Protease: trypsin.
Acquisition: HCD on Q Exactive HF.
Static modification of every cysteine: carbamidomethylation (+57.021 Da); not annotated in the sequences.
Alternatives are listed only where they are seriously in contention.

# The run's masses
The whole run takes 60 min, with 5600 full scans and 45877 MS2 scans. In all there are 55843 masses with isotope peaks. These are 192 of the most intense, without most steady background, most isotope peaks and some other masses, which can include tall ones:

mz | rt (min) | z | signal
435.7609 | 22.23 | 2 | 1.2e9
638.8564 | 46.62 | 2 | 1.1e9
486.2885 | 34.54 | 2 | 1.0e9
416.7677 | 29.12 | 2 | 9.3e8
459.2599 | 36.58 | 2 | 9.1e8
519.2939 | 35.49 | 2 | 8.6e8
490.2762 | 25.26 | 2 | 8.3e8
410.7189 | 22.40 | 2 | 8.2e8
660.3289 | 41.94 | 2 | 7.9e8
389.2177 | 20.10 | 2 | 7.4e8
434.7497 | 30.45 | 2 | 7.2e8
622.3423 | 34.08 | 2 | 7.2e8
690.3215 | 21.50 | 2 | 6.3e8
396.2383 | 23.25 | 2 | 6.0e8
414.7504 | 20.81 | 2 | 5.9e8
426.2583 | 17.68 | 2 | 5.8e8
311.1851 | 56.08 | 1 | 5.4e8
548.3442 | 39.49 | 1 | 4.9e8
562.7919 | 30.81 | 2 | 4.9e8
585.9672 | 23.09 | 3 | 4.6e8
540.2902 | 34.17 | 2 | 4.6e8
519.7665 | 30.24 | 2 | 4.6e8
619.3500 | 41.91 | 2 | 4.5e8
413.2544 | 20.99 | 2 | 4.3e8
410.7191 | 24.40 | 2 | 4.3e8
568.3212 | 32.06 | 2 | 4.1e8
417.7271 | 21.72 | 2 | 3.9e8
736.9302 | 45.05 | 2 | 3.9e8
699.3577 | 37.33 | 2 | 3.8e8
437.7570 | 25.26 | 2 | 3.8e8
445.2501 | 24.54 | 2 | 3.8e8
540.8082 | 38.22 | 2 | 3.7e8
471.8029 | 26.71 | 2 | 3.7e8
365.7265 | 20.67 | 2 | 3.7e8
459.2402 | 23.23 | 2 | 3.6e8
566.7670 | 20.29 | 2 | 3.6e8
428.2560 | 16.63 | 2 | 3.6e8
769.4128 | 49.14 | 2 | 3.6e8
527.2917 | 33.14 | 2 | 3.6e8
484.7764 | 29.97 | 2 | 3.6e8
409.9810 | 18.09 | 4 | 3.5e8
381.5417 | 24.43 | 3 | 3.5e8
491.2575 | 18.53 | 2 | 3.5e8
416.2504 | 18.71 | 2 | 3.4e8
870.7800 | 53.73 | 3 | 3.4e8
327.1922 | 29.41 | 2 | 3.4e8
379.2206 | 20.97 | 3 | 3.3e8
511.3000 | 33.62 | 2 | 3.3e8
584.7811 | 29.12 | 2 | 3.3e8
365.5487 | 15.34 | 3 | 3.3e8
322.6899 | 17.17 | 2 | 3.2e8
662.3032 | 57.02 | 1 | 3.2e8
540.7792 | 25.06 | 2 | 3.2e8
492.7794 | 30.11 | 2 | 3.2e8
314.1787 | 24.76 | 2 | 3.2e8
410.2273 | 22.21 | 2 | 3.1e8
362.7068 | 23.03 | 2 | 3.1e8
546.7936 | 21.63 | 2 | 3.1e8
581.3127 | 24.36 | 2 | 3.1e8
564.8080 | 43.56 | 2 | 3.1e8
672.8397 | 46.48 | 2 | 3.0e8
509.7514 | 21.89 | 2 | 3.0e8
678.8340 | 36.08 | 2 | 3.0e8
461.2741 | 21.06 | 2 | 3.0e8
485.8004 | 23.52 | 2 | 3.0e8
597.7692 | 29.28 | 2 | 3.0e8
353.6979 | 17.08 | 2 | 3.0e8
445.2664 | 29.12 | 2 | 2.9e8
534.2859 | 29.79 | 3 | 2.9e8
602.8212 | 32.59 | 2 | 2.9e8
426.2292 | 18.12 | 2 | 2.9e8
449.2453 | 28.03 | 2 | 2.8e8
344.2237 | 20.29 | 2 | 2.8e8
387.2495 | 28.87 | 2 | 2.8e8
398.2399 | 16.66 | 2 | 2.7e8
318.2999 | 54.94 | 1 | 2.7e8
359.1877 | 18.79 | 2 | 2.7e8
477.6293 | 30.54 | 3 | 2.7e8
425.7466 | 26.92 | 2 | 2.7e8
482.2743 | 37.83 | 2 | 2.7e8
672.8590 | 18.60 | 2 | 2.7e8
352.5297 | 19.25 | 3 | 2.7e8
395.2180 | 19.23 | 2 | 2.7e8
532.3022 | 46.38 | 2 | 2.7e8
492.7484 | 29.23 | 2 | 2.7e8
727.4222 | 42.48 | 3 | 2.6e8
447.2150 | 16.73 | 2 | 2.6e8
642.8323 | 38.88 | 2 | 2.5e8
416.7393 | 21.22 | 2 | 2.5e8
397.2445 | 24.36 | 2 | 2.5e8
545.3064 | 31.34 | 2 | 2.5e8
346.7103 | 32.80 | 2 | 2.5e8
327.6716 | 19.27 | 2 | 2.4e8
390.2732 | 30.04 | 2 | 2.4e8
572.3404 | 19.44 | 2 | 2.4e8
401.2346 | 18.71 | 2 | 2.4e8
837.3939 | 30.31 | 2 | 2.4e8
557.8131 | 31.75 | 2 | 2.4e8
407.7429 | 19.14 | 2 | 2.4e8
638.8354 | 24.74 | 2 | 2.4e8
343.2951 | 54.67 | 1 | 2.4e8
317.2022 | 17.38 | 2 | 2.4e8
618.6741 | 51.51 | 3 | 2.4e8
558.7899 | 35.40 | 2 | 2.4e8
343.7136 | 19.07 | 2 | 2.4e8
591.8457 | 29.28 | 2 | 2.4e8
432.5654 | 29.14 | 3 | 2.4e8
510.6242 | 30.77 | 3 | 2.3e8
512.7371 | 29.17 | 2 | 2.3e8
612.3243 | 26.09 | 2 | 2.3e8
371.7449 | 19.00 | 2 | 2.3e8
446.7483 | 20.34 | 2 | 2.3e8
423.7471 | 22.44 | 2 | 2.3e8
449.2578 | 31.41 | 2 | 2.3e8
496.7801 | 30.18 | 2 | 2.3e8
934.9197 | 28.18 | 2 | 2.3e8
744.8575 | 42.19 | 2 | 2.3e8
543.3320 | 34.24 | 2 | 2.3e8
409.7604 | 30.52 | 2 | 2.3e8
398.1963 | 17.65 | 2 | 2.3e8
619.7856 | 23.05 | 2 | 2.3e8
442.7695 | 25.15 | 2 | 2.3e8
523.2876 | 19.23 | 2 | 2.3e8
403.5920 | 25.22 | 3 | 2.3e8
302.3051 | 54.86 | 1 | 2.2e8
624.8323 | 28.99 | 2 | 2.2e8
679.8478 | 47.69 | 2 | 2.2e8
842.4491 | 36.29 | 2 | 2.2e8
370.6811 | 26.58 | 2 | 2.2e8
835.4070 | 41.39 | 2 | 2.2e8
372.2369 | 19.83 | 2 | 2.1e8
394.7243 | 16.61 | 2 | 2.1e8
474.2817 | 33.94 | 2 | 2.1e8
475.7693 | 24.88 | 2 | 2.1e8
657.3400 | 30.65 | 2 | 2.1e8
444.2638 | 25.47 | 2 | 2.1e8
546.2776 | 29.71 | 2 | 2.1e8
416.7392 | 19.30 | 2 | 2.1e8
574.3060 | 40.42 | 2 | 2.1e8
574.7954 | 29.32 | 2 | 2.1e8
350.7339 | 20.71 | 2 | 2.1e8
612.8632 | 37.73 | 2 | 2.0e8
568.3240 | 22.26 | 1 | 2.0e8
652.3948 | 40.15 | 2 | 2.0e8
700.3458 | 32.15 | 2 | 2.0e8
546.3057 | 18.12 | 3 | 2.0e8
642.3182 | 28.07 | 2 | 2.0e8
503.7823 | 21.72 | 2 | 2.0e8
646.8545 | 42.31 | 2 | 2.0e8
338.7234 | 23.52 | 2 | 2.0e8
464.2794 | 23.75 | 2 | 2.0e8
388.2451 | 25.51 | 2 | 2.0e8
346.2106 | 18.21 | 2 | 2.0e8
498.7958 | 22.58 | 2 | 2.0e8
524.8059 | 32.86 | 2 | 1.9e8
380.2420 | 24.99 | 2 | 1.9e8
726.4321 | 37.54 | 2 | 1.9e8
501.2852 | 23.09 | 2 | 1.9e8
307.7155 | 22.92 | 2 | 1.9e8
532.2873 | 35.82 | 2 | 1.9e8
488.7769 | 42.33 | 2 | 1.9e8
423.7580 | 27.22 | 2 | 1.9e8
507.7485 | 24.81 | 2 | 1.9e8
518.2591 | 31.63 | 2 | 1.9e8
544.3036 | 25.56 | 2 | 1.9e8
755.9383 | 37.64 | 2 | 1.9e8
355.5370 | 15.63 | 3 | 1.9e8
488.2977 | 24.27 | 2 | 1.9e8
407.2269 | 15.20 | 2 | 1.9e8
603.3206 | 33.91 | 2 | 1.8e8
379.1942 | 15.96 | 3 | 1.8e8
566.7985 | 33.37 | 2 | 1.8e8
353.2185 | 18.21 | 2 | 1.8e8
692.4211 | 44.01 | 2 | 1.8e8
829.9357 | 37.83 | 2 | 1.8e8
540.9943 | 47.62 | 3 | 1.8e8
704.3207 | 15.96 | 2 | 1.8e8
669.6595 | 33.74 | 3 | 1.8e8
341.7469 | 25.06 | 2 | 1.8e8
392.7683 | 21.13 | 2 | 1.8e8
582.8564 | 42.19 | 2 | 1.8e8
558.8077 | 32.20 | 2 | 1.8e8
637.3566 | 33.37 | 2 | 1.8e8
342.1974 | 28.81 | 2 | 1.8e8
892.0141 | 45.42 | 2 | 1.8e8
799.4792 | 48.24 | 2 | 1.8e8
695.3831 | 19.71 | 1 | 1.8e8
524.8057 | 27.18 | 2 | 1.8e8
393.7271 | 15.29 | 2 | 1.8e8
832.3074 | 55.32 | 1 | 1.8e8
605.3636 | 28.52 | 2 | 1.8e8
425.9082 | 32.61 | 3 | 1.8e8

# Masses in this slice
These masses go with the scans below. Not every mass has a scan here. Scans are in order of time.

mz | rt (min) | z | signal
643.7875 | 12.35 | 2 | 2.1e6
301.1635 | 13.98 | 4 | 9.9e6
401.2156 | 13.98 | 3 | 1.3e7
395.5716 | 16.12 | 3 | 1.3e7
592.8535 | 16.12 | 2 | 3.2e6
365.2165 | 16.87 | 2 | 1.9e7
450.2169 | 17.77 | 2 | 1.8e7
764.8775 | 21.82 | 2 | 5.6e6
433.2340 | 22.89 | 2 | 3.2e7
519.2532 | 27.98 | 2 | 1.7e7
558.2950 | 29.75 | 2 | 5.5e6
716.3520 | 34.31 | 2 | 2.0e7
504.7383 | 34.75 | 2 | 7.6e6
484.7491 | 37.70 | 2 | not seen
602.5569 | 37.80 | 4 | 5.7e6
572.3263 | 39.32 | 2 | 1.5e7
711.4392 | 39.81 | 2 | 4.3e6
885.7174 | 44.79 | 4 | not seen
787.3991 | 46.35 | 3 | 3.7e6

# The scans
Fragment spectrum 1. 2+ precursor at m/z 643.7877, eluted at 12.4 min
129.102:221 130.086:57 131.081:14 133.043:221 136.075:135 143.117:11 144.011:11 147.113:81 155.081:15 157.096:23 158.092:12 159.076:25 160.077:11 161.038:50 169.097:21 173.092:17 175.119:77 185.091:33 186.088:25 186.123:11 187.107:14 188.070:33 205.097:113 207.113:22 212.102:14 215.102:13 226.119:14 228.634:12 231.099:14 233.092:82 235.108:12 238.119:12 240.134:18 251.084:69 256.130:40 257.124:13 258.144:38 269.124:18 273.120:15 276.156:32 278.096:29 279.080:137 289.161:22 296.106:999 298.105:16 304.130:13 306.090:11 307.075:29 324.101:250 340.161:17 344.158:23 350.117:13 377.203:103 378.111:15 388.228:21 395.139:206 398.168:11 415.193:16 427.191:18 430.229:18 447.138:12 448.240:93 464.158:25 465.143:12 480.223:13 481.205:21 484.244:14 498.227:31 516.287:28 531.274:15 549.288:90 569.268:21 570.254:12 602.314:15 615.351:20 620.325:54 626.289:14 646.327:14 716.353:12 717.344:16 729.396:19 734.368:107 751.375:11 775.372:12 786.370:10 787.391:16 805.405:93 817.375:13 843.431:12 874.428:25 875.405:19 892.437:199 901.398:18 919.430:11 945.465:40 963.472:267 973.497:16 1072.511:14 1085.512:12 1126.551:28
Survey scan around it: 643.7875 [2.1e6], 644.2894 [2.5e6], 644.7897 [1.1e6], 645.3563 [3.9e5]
Candidate peptides: {"CYASANATATEK": "high, 99%"}
Peak labels:
ion	m/z
y1-H2O+	129.10
y1-NH3+	130.09
internal-AS-CO	131.08
a1+	133.04
Y immonium	136.08
y1+	147.11
internal-AT-H2O	155.08
internal-AN-CO	158.09
internal-AS	159.08
internal-AT	173.09
internal-AN	186.09
internal-YA-CO	207.11
internal-TE	231.10
internal-YA	235.11
internal-ANA	257.12
y2-H2O+	258.14
internal-SAN	273.12
y2+	276.16
a2+	296.11
b2-H2O+	306.09
b2+	324.10
internal-ASAN	344.16
y3+	377.20
b3+	395.14
y4-H2O+	430.23
y4+	448.24
b4-H2O+	464.16
y5-H2O+	531.27
y5+	549.29
y6-H2O+	602.31
y6+	620.33
y7-H2O+	716.35
y7-NH3+	717.34
y7+	734.37
y8-H2O+	787.39
y8+	805.41
y9-H2O+	874.43
y9-NH3+	875.41
y9+	892.44
y10-H2O+	945.47
y10+	963.47

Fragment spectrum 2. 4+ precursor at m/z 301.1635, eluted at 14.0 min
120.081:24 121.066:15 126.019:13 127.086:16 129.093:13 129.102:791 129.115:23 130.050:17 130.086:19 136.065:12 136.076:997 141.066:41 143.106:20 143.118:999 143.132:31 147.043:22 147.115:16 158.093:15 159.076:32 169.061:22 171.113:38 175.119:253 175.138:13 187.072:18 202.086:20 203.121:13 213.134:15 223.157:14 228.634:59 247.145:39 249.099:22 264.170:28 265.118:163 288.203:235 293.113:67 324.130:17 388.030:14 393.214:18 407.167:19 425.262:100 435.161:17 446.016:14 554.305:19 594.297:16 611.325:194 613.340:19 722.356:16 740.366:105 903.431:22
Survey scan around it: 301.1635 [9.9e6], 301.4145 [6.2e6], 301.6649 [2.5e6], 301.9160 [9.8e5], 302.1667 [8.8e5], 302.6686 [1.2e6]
Candidate peptides: {"GIKYEGEHIR": "high, 99%"}
Peak labels:
ion	m/z
R immonium	129.12
Y immonium	136.08
a2+	143.12
y1-NH3+	158.09
internal-EG-CO	159.08
internal-EG-H2O	169.06
b2+	171.11
y1+	175.12
internal-EG	187.07
y3++	213.13
internal-YE-CO	265.12
y2+	288.20
internal-YE	293.11
internal-GEH	324.13
y3+	425.26
y4+	554.31
y5-NH3+	594.30
y5+	611.33
y6-H2O+	722.36
y6+	740.37
y7+	903.43

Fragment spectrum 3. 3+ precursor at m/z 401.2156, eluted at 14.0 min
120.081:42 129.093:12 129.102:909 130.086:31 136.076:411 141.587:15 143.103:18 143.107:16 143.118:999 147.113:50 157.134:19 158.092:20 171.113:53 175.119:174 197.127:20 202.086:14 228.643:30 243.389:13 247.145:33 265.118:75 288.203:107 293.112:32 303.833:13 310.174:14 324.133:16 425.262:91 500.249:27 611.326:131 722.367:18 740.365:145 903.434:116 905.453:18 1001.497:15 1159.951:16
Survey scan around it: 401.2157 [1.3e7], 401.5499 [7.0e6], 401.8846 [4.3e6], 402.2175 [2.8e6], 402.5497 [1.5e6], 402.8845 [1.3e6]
Same neutral mass as scan 2, at another charge and at about the same time. The peaks in common include scan 2's b2+, y1+, y2+, y3+, y5+, y6+ and y7+.
Candidate peptides: {"GIKYEGEHIR": "high, 99%"}
Peak labels:
ion	m/z
Y immonium	136.08
a2+	143.12
y1-NH3+	158.09
b2+	171.11
y1+	175.12
internal-YE-CO	265.12
y2+	288.20
internal-YE	293.11
y3+	425.26
y5+	611.33
y6+	740.37
y7+	903.43

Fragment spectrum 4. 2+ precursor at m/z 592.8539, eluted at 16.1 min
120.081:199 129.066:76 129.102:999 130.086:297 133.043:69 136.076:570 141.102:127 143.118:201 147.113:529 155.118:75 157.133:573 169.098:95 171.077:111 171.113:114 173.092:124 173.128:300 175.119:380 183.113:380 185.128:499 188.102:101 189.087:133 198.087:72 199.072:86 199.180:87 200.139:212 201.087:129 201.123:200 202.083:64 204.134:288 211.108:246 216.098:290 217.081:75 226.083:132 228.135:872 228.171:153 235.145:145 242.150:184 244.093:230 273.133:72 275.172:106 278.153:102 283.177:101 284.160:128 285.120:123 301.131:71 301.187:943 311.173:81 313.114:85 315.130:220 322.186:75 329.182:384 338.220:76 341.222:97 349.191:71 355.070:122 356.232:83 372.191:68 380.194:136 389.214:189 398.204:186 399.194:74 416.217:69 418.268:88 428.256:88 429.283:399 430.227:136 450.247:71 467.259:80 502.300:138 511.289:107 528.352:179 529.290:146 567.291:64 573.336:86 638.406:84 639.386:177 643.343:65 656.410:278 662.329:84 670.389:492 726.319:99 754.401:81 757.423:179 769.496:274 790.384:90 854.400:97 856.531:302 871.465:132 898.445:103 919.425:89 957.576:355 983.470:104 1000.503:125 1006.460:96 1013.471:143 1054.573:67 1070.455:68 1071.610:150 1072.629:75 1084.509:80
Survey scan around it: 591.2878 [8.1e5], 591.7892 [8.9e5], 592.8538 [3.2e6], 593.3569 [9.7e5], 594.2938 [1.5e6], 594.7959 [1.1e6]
Candidate peptides: {"INTSIQVKPGK": "high, 99%"}
Peak labels:
ion	m/z
y1-H2O+	129.10
y1-NH3+	130.09
y1+	147.11
a2+	200.14
y2+	204.13
b2-NH3+	211.11
b2+	228.14
y3-H2O+	283.18
y3-NH3+	284.16
y3+	301.19
b3-H2O+	311.17
b3+	329.18
internal-QVK	356.23
b4-H2O+	398.20
b4+	416.22
y4+	429.28
b5-H2O+	511.29
y5+	528.35
y6-NH3+	639.39
y6+	656.41
y7+	769.50
y8+	856.53
y9+	957.58
y10+	1071.61

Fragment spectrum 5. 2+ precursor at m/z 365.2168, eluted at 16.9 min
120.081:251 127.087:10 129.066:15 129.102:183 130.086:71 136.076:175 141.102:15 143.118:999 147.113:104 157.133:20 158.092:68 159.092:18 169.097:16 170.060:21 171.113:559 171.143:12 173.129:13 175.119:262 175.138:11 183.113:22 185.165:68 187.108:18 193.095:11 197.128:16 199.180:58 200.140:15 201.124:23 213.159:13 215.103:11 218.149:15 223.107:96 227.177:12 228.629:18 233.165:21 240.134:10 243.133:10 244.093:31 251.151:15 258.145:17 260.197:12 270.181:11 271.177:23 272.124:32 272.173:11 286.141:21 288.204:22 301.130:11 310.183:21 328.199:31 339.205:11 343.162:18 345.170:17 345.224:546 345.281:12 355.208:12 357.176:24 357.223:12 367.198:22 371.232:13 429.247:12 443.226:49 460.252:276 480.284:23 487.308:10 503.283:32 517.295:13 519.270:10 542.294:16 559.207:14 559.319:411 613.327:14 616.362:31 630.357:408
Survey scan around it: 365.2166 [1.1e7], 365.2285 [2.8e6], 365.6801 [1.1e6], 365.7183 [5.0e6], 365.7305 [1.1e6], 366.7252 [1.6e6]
Candidate peptides: {"VAVDGIR": "high, 98%"}
Peak labels:
ion	m/z
a2+	143.12
y1-NH3+	158.09
b2+	171.11
y1+	175.12
internal-VD-CO	187.11
internal-VD	215.10
b3+	270.18
y2-NH3+	271.18
internal-VDG	272.12
internal-AVD	286.14
y2+	288.20
y3-NH3+	328.20
internal-AVDG	343.16
y3+	345.22
b4-H2O+	367.20
y4-NH3+	443.23
y4+	460.25
y5-NH3+	542.29
y5+	559.32
y6-NH3+	613.33
y6+	630.36

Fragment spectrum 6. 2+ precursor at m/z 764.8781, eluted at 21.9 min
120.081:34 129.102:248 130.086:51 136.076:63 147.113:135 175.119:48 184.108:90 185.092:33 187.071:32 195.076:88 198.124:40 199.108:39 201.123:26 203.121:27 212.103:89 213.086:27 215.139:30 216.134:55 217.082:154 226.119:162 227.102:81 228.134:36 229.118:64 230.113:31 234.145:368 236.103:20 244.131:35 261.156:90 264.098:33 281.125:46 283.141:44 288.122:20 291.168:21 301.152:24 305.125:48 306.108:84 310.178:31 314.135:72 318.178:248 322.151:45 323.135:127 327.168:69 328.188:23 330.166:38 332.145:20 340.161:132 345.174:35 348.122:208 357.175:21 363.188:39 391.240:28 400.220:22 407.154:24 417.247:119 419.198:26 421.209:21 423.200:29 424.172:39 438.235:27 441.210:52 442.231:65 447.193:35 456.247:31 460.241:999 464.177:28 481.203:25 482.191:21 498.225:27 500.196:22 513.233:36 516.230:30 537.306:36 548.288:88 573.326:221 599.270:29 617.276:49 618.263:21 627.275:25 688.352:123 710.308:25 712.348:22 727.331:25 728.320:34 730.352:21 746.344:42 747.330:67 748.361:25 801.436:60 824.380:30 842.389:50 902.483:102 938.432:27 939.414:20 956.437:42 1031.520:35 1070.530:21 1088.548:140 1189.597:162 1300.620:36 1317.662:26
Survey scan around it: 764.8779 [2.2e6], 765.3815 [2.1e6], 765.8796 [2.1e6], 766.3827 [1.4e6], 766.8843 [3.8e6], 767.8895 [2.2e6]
Candidate peptides: {"NPQTGETIDIPESK": "high, 99%"}
Peak labels:
ion	m/z
y1-H2O+	129.10
y1-NH3+	130.09
y1+	147.11
a2+	184.11
internal-GE	187.07
b2-NH3+	195.08
internal-PQ-CO	198.12
internal-PE-CO	199.11
internal-ID-CO	201.12
b2+	212.10
internal-TI	215.14
y2-H2O+	216.13
internal-ES	217.08
internal-PQ	226.12
internal-PE	227.10
internal-ID	229.12
internal-QT	230.11
y2+	234.15
internal-TGE	288.12
internal-PES	314.14
b3-H2O+	322.15
b3-NH3+	323.14
internal-PQT	327.17
internal-TID	330.17
b3+	340.16
y3-H2O+	345.17
y3+	363.19
b4-H2O+	423.20
b4+	441.21
y4-H2O+	442.23
y4+	460.24
b5-NH3+	481.20
internal-PQTGE	513.23
y5+	573.33
b6+	627.28
y6+	688.35
b7-H2O+	710.31
b7+	728.32
y7+	801.44
b8-NH3+	824.38
y8+	902.48
b9-NH3+	939.41
b9+	956.44
y9+	1031.52
y10-H2O+	1070.53
y10+	1088.55
y11+	1189.60
y12-NH3+	1300.62
y12+	1317.66

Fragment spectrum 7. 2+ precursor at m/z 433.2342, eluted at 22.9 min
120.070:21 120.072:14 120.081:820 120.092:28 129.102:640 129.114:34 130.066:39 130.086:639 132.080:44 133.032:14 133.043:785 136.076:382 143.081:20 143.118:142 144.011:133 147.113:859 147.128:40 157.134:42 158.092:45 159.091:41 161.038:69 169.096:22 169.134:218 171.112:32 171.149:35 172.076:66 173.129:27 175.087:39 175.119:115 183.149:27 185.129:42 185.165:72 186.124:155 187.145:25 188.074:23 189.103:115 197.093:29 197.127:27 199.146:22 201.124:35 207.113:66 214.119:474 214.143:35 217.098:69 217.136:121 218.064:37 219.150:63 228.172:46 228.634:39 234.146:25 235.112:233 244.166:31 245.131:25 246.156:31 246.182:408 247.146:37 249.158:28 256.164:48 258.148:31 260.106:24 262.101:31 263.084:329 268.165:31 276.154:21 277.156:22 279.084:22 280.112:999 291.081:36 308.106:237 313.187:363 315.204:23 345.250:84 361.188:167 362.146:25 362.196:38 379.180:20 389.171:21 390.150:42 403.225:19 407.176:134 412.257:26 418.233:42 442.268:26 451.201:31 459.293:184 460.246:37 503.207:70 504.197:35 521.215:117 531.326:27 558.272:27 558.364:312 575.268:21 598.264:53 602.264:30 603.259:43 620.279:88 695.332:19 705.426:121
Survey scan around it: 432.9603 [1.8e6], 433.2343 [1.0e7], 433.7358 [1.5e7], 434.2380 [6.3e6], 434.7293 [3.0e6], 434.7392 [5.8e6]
Candidate peptides: {"CFVNVVK": "high, 99%"}
Peak labels:
ion	m/z
F immonium	120.08
y1-H2O+	129.10
y1-NH3+	130.09
a1+	133.04
y1+	147.11
internal-VV-CO	171.15
internal-VN-CO	186.12
internal-VV	199.15
internal-VN	214.12
internal-FV-CO	219.15
y2-H2O+	228.17
y2+	246.18
internal-FV	247.15
a2+	280.11
b2+	308.11
internal-VNV	313.19
y3+	345.25
internal-FVN	361.19
a3+	379.18
b3+	407.18
internal-VNVV	412.26
y4-NH3+	442.27
y4+	459.29
b4-H2O+	503.21
b4-NH3+	504.20
b4+	521.22
y5+	558.36
b5-NH3+	603.26
b5+	620.28
y6+	705.43

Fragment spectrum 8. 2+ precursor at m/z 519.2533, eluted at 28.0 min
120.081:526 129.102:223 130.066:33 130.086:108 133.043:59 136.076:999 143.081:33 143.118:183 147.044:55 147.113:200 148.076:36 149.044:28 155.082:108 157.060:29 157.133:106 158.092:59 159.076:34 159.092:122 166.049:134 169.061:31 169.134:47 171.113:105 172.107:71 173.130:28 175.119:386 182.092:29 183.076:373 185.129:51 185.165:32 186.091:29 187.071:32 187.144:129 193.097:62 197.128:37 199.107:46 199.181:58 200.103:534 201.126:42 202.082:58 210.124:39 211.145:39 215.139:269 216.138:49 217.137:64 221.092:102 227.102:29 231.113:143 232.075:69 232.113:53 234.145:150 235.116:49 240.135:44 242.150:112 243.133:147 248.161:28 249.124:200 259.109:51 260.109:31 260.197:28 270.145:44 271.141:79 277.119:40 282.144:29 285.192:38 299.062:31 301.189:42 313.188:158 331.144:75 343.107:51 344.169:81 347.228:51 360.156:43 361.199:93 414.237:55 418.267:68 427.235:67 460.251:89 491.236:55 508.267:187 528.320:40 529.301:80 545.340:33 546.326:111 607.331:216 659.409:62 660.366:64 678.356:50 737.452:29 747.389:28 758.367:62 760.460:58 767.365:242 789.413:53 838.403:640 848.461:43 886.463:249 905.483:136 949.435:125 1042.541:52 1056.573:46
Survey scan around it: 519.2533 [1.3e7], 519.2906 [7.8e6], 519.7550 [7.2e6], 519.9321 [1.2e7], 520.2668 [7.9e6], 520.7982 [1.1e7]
Candidate peptides: {"AQACVFWR": "high, 99%"}
Peak labels:
ion	m/z
F immonium	120.08
C(cam) immonium	133.04
y1-NH3+	158.09
W immonium	159.09
a2+	172.11
y1+	175.12
b2-H2O+	182.09
b2-NH3+	183.08
b2+	200.10
b3+	271.14
internal-ACV	331.14
y2-NH3+	344.17
y2+	361.20
y3-NH3+	491.24
y3+	508.27
y4+	607.33
y5+	767.37
y6+	838.40
y7-NH3+	949.44
Looks chimeric with: YGTPPHGGLAFGLDR/3 at m/z 519.93, with b2+ 221.09, y4+ 460.25, y6+ 678.36, y8+ 848.46, y9+ 905.48, y10+ 1042.54

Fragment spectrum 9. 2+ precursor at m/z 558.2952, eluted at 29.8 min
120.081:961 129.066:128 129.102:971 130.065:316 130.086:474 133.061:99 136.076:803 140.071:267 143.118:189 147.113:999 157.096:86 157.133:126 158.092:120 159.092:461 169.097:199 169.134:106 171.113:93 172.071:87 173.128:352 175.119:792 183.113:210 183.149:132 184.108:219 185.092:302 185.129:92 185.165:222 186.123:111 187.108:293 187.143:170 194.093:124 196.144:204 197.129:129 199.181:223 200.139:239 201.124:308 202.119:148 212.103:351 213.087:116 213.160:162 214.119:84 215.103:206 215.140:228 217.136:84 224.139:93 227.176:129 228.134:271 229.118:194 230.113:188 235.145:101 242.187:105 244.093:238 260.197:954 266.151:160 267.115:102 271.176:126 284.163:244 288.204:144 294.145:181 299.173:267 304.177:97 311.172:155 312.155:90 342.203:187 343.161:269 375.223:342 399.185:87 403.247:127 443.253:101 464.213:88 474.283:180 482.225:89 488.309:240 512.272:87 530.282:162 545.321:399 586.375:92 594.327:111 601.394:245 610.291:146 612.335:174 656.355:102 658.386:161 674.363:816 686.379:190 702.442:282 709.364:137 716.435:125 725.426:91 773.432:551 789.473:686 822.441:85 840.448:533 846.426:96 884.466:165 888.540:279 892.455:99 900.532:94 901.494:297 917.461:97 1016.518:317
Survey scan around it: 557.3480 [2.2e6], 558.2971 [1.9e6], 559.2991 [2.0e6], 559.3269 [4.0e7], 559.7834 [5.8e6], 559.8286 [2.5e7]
Candidate peptides: {"VDQVEAWIR": "high, 99%"}
Peak labels:
ion	m/z
y1-NH3+	158.09
W immonium	159.09
y1+	175.12
a2+	187.11
b2+	215.10
y2-NH3+	271.18
y2+	288.20
b3+	343.16
y3+	474.28
y4+	545.32
y5-H2O+	656.36
y5+	674.36
y6+	773.43
y7-NH3+	884.47
y7+	901.49
y8+	1016.52

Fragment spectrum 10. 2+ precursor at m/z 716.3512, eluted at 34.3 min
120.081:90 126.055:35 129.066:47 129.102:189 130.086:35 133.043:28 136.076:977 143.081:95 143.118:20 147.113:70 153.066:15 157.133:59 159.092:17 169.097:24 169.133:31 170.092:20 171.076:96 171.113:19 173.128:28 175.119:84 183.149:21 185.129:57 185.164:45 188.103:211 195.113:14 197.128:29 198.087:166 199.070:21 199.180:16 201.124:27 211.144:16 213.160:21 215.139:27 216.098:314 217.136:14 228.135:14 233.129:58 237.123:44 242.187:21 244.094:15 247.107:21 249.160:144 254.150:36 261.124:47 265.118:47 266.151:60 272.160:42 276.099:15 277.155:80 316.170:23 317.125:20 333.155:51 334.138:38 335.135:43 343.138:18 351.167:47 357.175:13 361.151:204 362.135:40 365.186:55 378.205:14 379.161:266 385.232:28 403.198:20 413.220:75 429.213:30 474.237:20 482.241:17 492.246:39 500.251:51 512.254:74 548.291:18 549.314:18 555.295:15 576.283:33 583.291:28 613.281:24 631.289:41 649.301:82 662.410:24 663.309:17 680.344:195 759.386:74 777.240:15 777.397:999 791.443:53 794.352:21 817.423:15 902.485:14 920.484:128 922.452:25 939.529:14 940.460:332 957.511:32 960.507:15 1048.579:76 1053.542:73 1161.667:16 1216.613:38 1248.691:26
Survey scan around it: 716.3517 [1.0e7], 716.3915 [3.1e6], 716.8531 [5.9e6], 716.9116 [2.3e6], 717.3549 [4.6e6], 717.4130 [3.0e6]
Candidate peptides: {"NTYIYPPAFSMK": "high, 99%"}
Peak labels:
ion	m/z
F immonium	120.08
y1-H2O+	129.10
y1-NH3+	130.09
Y immonium	136.08
y1+	147.11
internal-PA	169.10
a2+	188.10
internal-PP	195.11
b2-H2O+	198.09
b2-NH3+	199.07
b2+	216.10
internal-TY-CO	237.12
internal-TY-H2O	247.11
internal-YI-CO	249.16
y2-NH3+	261.12
internal-TY	265.12
internal-PPA	266.15
internal-YI	277.16
a3+	351.17
b3-H2O+	361.15
b3-NH3+	362.14
y3+	365.19
internal-TYI	378.21
b3+	379.16
internal-PAFS	403.20
internal-PPAF	413.22
internal-YPPA	429.21
b4-H2O+	474.24
b4+	492.25
internal-PPAFS	500.25
y4+	512.25
y5+	583.29
internal-PPAFSM	631.29
y6+	680.34
y7-H2O+	759.39
y7+	777.40
y8-H2O+	922.45
y8+	940.46
y9+	1053.54
y10+	1216.61

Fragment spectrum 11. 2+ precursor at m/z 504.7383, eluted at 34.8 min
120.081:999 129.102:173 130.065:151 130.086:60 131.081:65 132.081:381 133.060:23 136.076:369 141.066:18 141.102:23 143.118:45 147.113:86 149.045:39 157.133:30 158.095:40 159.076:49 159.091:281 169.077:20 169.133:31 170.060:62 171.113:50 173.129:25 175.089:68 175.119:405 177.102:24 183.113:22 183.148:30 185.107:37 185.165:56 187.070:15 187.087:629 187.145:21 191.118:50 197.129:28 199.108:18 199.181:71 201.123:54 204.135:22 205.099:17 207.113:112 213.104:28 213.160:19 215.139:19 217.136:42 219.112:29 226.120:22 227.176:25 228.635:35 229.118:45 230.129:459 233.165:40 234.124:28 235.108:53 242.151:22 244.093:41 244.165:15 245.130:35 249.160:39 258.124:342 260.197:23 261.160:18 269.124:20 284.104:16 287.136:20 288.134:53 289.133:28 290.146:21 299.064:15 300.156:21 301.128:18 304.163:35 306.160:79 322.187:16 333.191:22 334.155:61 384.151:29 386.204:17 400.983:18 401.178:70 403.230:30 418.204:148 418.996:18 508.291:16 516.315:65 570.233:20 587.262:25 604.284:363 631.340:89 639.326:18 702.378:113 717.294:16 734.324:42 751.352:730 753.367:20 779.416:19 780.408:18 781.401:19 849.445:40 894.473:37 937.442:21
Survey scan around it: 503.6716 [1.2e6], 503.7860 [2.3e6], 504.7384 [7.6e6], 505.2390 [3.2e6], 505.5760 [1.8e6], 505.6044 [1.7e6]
Candidate peptides: {"AWFWNER": "high, 99%"}
Peak labels:
ion	m/z
F immonium	120.08
y1-NH3+	158.10
W immonium	159.09
y1+	175.12
a2+	230.13
internal-NE	244.09
b2+	258.12
y2-NH3+	287.14
internal-WN	301.13
y2+	304.16
internal-WF-CO	306.16
internal-WF	334.16
y3-NH3+	401.18
y3+	418.20
y4-NH3+	587.26
y4+	604.28
y5-NH3+	734.32
y5+	751.35

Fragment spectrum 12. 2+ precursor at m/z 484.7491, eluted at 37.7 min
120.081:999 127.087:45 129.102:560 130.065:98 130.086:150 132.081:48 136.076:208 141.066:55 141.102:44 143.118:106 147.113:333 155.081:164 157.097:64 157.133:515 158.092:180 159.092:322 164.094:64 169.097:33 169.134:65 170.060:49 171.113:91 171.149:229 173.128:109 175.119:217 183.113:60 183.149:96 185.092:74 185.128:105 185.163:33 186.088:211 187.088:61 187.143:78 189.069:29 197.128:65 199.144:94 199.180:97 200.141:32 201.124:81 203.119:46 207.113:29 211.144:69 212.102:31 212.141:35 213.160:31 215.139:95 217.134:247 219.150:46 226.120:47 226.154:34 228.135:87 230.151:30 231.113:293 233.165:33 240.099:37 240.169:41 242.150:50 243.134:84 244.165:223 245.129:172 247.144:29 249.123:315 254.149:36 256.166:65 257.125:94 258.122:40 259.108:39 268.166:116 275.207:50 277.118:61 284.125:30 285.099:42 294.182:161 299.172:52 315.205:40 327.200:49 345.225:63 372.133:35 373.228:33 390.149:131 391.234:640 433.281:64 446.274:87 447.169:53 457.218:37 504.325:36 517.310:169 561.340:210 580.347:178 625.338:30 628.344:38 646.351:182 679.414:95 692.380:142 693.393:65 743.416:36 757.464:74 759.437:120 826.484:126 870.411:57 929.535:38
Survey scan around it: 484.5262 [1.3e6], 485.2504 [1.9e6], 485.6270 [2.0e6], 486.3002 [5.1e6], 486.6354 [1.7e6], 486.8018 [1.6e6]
Candidate peptides: {"EFMGLPFK": "high, 99%"}
Peak labels:
ion	m/z
F immonium	120.08
y1-H2O+	129.10
y1-NH3+	130.09
y1+	147.11
a2+	249.12
b2-H2O+	259.11
internal-GLP	268.17
b2+	277.12
y2+	294.18
b3-H2O+	390.15
y3+	391.23
b4-H2O+	447.17
y5+	561.34
y6+	692.38
Looks chimeric with: VVGVAPGILEATGLR/3 at m/z 484.62, with y1+ 175.12, b2+ 199.14, b3+ 256.17, y3+ 345.23, y4+ 446.27, y5+ 517.31, b7+ 580.35, y6+ 646.35, y7+ 759.44

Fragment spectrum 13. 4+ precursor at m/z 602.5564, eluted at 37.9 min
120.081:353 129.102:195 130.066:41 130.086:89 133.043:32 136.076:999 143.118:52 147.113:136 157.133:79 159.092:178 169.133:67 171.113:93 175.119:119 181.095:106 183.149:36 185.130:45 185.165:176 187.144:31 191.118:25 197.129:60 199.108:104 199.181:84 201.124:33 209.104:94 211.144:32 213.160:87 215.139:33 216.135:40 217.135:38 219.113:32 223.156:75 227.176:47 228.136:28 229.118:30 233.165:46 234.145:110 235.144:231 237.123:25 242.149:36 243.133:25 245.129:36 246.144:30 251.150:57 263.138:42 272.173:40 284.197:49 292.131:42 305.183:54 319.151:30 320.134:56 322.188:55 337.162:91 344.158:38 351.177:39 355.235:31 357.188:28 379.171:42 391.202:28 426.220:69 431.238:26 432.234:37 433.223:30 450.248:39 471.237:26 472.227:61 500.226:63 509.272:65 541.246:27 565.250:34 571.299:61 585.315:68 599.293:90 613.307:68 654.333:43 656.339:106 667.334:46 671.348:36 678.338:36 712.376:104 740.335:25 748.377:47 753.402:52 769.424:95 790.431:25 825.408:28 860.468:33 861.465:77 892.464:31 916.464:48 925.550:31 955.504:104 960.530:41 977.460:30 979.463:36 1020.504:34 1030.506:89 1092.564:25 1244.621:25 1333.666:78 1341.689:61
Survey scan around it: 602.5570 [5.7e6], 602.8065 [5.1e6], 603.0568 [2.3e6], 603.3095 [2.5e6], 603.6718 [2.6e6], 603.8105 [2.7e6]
Candidate peptides: {"VYQAHIPTYPSGHWLFGFASK at M+1": "high, 99%"}
Peak labels:
ion	m/z
F immonium	120.08
y1-H2O+	129.10
y1-NH3+	130.09
Y immonium	136.08
y1+	147.11
W immonium	159.09
internal-PT-CO	171.11
internal-PT-H2O	181.10
internal-IP-CO	183.15
internal-FA-CO	191.12
internal-PT	199.11
internal-AH	209.10
internal-IP	211.14
y2-H2O+	216.14
internal-FA	219.11
internal-HI-CO	223.16
y2+	234.15
a2+	235.14
b2-H2O+	245.13
internal-HI	251.15
b2+	263.14
internal-YQ	292.13
y3+	305.18
internal-AHI	322.19
internal-QAH	337.16
internal-PSGH	379.17
b3+	391.20
internal-QAHI	450.25
internal-YQAH	500.23
y5+	509.27
internal-PSGHW	565.25
a5+	571.30
b5+	599.29
y6+	656.34
y12++	667.33
internal-PSGHWL	678.34
b6+	712.38
y7+	769.42
b8-H2O+	892.46
y8+	955.50
y9+	1092.56
y12+	1333.67

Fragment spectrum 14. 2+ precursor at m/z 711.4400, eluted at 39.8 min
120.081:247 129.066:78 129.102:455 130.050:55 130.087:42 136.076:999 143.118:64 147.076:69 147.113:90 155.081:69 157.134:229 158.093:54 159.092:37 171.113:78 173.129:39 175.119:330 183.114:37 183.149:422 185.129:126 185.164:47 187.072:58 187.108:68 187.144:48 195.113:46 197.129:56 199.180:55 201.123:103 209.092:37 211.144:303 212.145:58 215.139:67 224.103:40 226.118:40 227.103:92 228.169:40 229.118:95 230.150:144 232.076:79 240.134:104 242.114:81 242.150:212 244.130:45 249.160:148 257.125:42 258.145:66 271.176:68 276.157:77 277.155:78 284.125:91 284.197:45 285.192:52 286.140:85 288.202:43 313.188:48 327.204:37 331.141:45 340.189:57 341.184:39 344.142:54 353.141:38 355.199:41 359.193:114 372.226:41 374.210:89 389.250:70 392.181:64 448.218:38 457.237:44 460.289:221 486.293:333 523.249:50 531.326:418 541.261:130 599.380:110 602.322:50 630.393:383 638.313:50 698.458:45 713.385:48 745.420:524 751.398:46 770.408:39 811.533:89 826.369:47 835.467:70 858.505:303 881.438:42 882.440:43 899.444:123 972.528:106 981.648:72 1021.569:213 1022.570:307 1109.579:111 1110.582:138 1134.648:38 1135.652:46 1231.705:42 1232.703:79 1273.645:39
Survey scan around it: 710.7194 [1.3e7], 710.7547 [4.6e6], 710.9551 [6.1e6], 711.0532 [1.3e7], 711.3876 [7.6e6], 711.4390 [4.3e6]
Candidate peptides: {"AIGAQGILVLPIEK": "fairly high, 90%"}
Peak labels:
ion	m/z
y1-H2O+	129.10
y1-NH3+	130.09
y1+	147.11
a2+	157.13
b2+	185.13
b3+	242.15
y2-H2O+	258.15
y2+	276.16
a4+	285.19
b4+	313.19
y4+	486.29
y5+	599.38
y6+	698.46
y7+	811.53
y9+	981.65

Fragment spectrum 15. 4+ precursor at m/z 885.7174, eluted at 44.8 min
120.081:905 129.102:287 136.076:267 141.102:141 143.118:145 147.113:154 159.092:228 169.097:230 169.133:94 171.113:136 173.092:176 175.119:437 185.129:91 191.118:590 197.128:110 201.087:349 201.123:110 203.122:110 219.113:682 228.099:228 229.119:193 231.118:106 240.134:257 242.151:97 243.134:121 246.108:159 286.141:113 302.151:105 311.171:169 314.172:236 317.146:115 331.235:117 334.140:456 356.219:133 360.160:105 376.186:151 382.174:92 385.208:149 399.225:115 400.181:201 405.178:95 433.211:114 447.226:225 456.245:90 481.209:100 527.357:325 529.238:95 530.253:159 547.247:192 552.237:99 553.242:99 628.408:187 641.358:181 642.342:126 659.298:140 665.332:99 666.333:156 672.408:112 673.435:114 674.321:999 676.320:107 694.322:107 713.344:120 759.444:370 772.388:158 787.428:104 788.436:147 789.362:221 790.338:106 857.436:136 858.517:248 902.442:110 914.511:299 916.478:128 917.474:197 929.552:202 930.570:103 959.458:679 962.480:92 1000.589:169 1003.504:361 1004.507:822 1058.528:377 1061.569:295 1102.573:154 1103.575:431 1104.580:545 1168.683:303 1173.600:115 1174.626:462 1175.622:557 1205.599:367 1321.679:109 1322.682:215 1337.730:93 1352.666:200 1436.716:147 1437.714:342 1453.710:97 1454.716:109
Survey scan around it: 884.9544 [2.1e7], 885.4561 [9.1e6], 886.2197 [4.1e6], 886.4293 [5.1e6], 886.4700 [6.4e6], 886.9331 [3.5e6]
Candidate peptides: {"AELAAQEKPFSDNVQLGIMVETPAAAVMTPVLAK": "fairly high, 90%"}
Peak labels:
ion	m/z
F immonium	120.08
y1-H2O+	129.10
y1+	147.11
a2+	173.09
b2+	201.09
y2-NH3+	201.12
internal-PAA	240.13
internal-AAV	242.15
internal-PAAA	311.17
b3+	314.17
y3+	331.24
internal-MVE	360.16
b4+	385.21
internal-AAQE	400.18
b5+	456.25
y5+	527.36
y6+	628.41
b7+	713.34
y7+	759.44
y8+	858.52
y9+	929.55
y10+	1000.59
y12+	1168.68
y23-H2O++	1175.62

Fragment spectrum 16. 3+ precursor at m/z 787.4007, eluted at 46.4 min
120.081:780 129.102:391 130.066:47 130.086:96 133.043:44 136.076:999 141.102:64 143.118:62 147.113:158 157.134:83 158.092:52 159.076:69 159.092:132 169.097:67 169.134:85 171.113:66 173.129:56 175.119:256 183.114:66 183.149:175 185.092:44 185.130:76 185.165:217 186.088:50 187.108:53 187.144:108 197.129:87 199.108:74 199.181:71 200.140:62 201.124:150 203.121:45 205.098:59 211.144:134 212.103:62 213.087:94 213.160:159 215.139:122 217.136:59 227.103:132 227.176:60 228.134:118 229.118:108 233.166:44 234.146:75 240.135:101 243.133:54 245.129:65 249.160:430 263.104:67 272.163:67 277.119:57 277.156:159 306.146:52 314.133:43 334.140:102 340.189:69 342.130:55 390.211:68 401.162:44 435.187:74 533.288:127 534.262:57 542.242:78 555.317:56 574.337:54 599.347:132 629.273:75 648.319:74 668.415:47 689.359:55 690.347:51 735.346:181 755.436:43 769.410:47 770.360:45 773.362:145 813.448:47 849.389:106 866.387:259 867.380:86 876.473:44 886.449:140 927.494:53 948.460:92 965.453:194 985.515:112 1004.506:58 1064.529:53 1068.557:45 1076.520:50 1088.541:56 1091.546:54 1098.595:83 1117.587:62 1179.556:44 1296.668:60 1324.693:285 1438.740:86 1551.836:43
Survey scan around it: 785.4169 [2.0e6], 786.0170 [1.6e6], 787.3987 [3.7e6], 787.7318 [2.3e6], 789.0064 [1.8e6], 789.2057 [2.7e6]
Candidate peptides: {"LVGEGVISPTDLDVVMSDGLGMR": "high, 99%"}
Peak labels:
ion	m/z
y1-NH3+	158.09
y1+	175.12
a2+	185.17
b2+	213.16
y5+	533.29
b6+	555.32
y6+	648.32
y7+	735.35
b8+	755.44
y8+	866.39
y9+	965.45
y10+	1064.53
b11+	1068.56
y11+	1179.56
b13+	1296.67

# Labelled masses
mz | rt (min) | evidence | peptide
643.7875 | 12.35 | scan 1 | CYASANATATEK
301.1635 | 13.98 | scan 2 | GIKYEGEHIR
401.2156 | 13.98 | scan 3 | GIKYEGEHIR
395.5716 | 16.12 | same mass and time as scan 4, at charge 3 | INTSIQVKPGK
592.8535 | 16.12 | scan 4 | INTSIQVKPGK
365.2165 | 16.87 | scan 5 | VAVDGIR
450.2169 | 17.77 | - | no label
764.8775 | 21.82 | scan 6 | NPQTGETIDIPESK
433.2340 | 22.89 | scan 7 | CFVNVVK
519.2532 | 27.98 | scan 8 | AQACVFWR
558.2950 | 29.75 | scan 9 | VDQVEAWIR
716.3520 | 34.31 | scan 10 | NTYIYPPAFSMK
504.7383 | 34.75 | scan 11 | AWFWNER
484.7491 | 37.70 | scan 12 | EFMGLPFK
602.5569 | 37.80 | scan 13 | VYQAHIPTYPSGHWLFGFASK at M+1
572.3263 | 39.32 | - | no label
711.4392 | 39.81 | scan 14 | AIGAQGILVLPIEK
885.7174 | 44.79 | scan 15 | AELAAQEKPFSDNVQLGIMVETPAAAVMTPVLAK
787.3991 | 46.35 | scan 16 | LVGEGVISPTDLDVVMSDGLGMR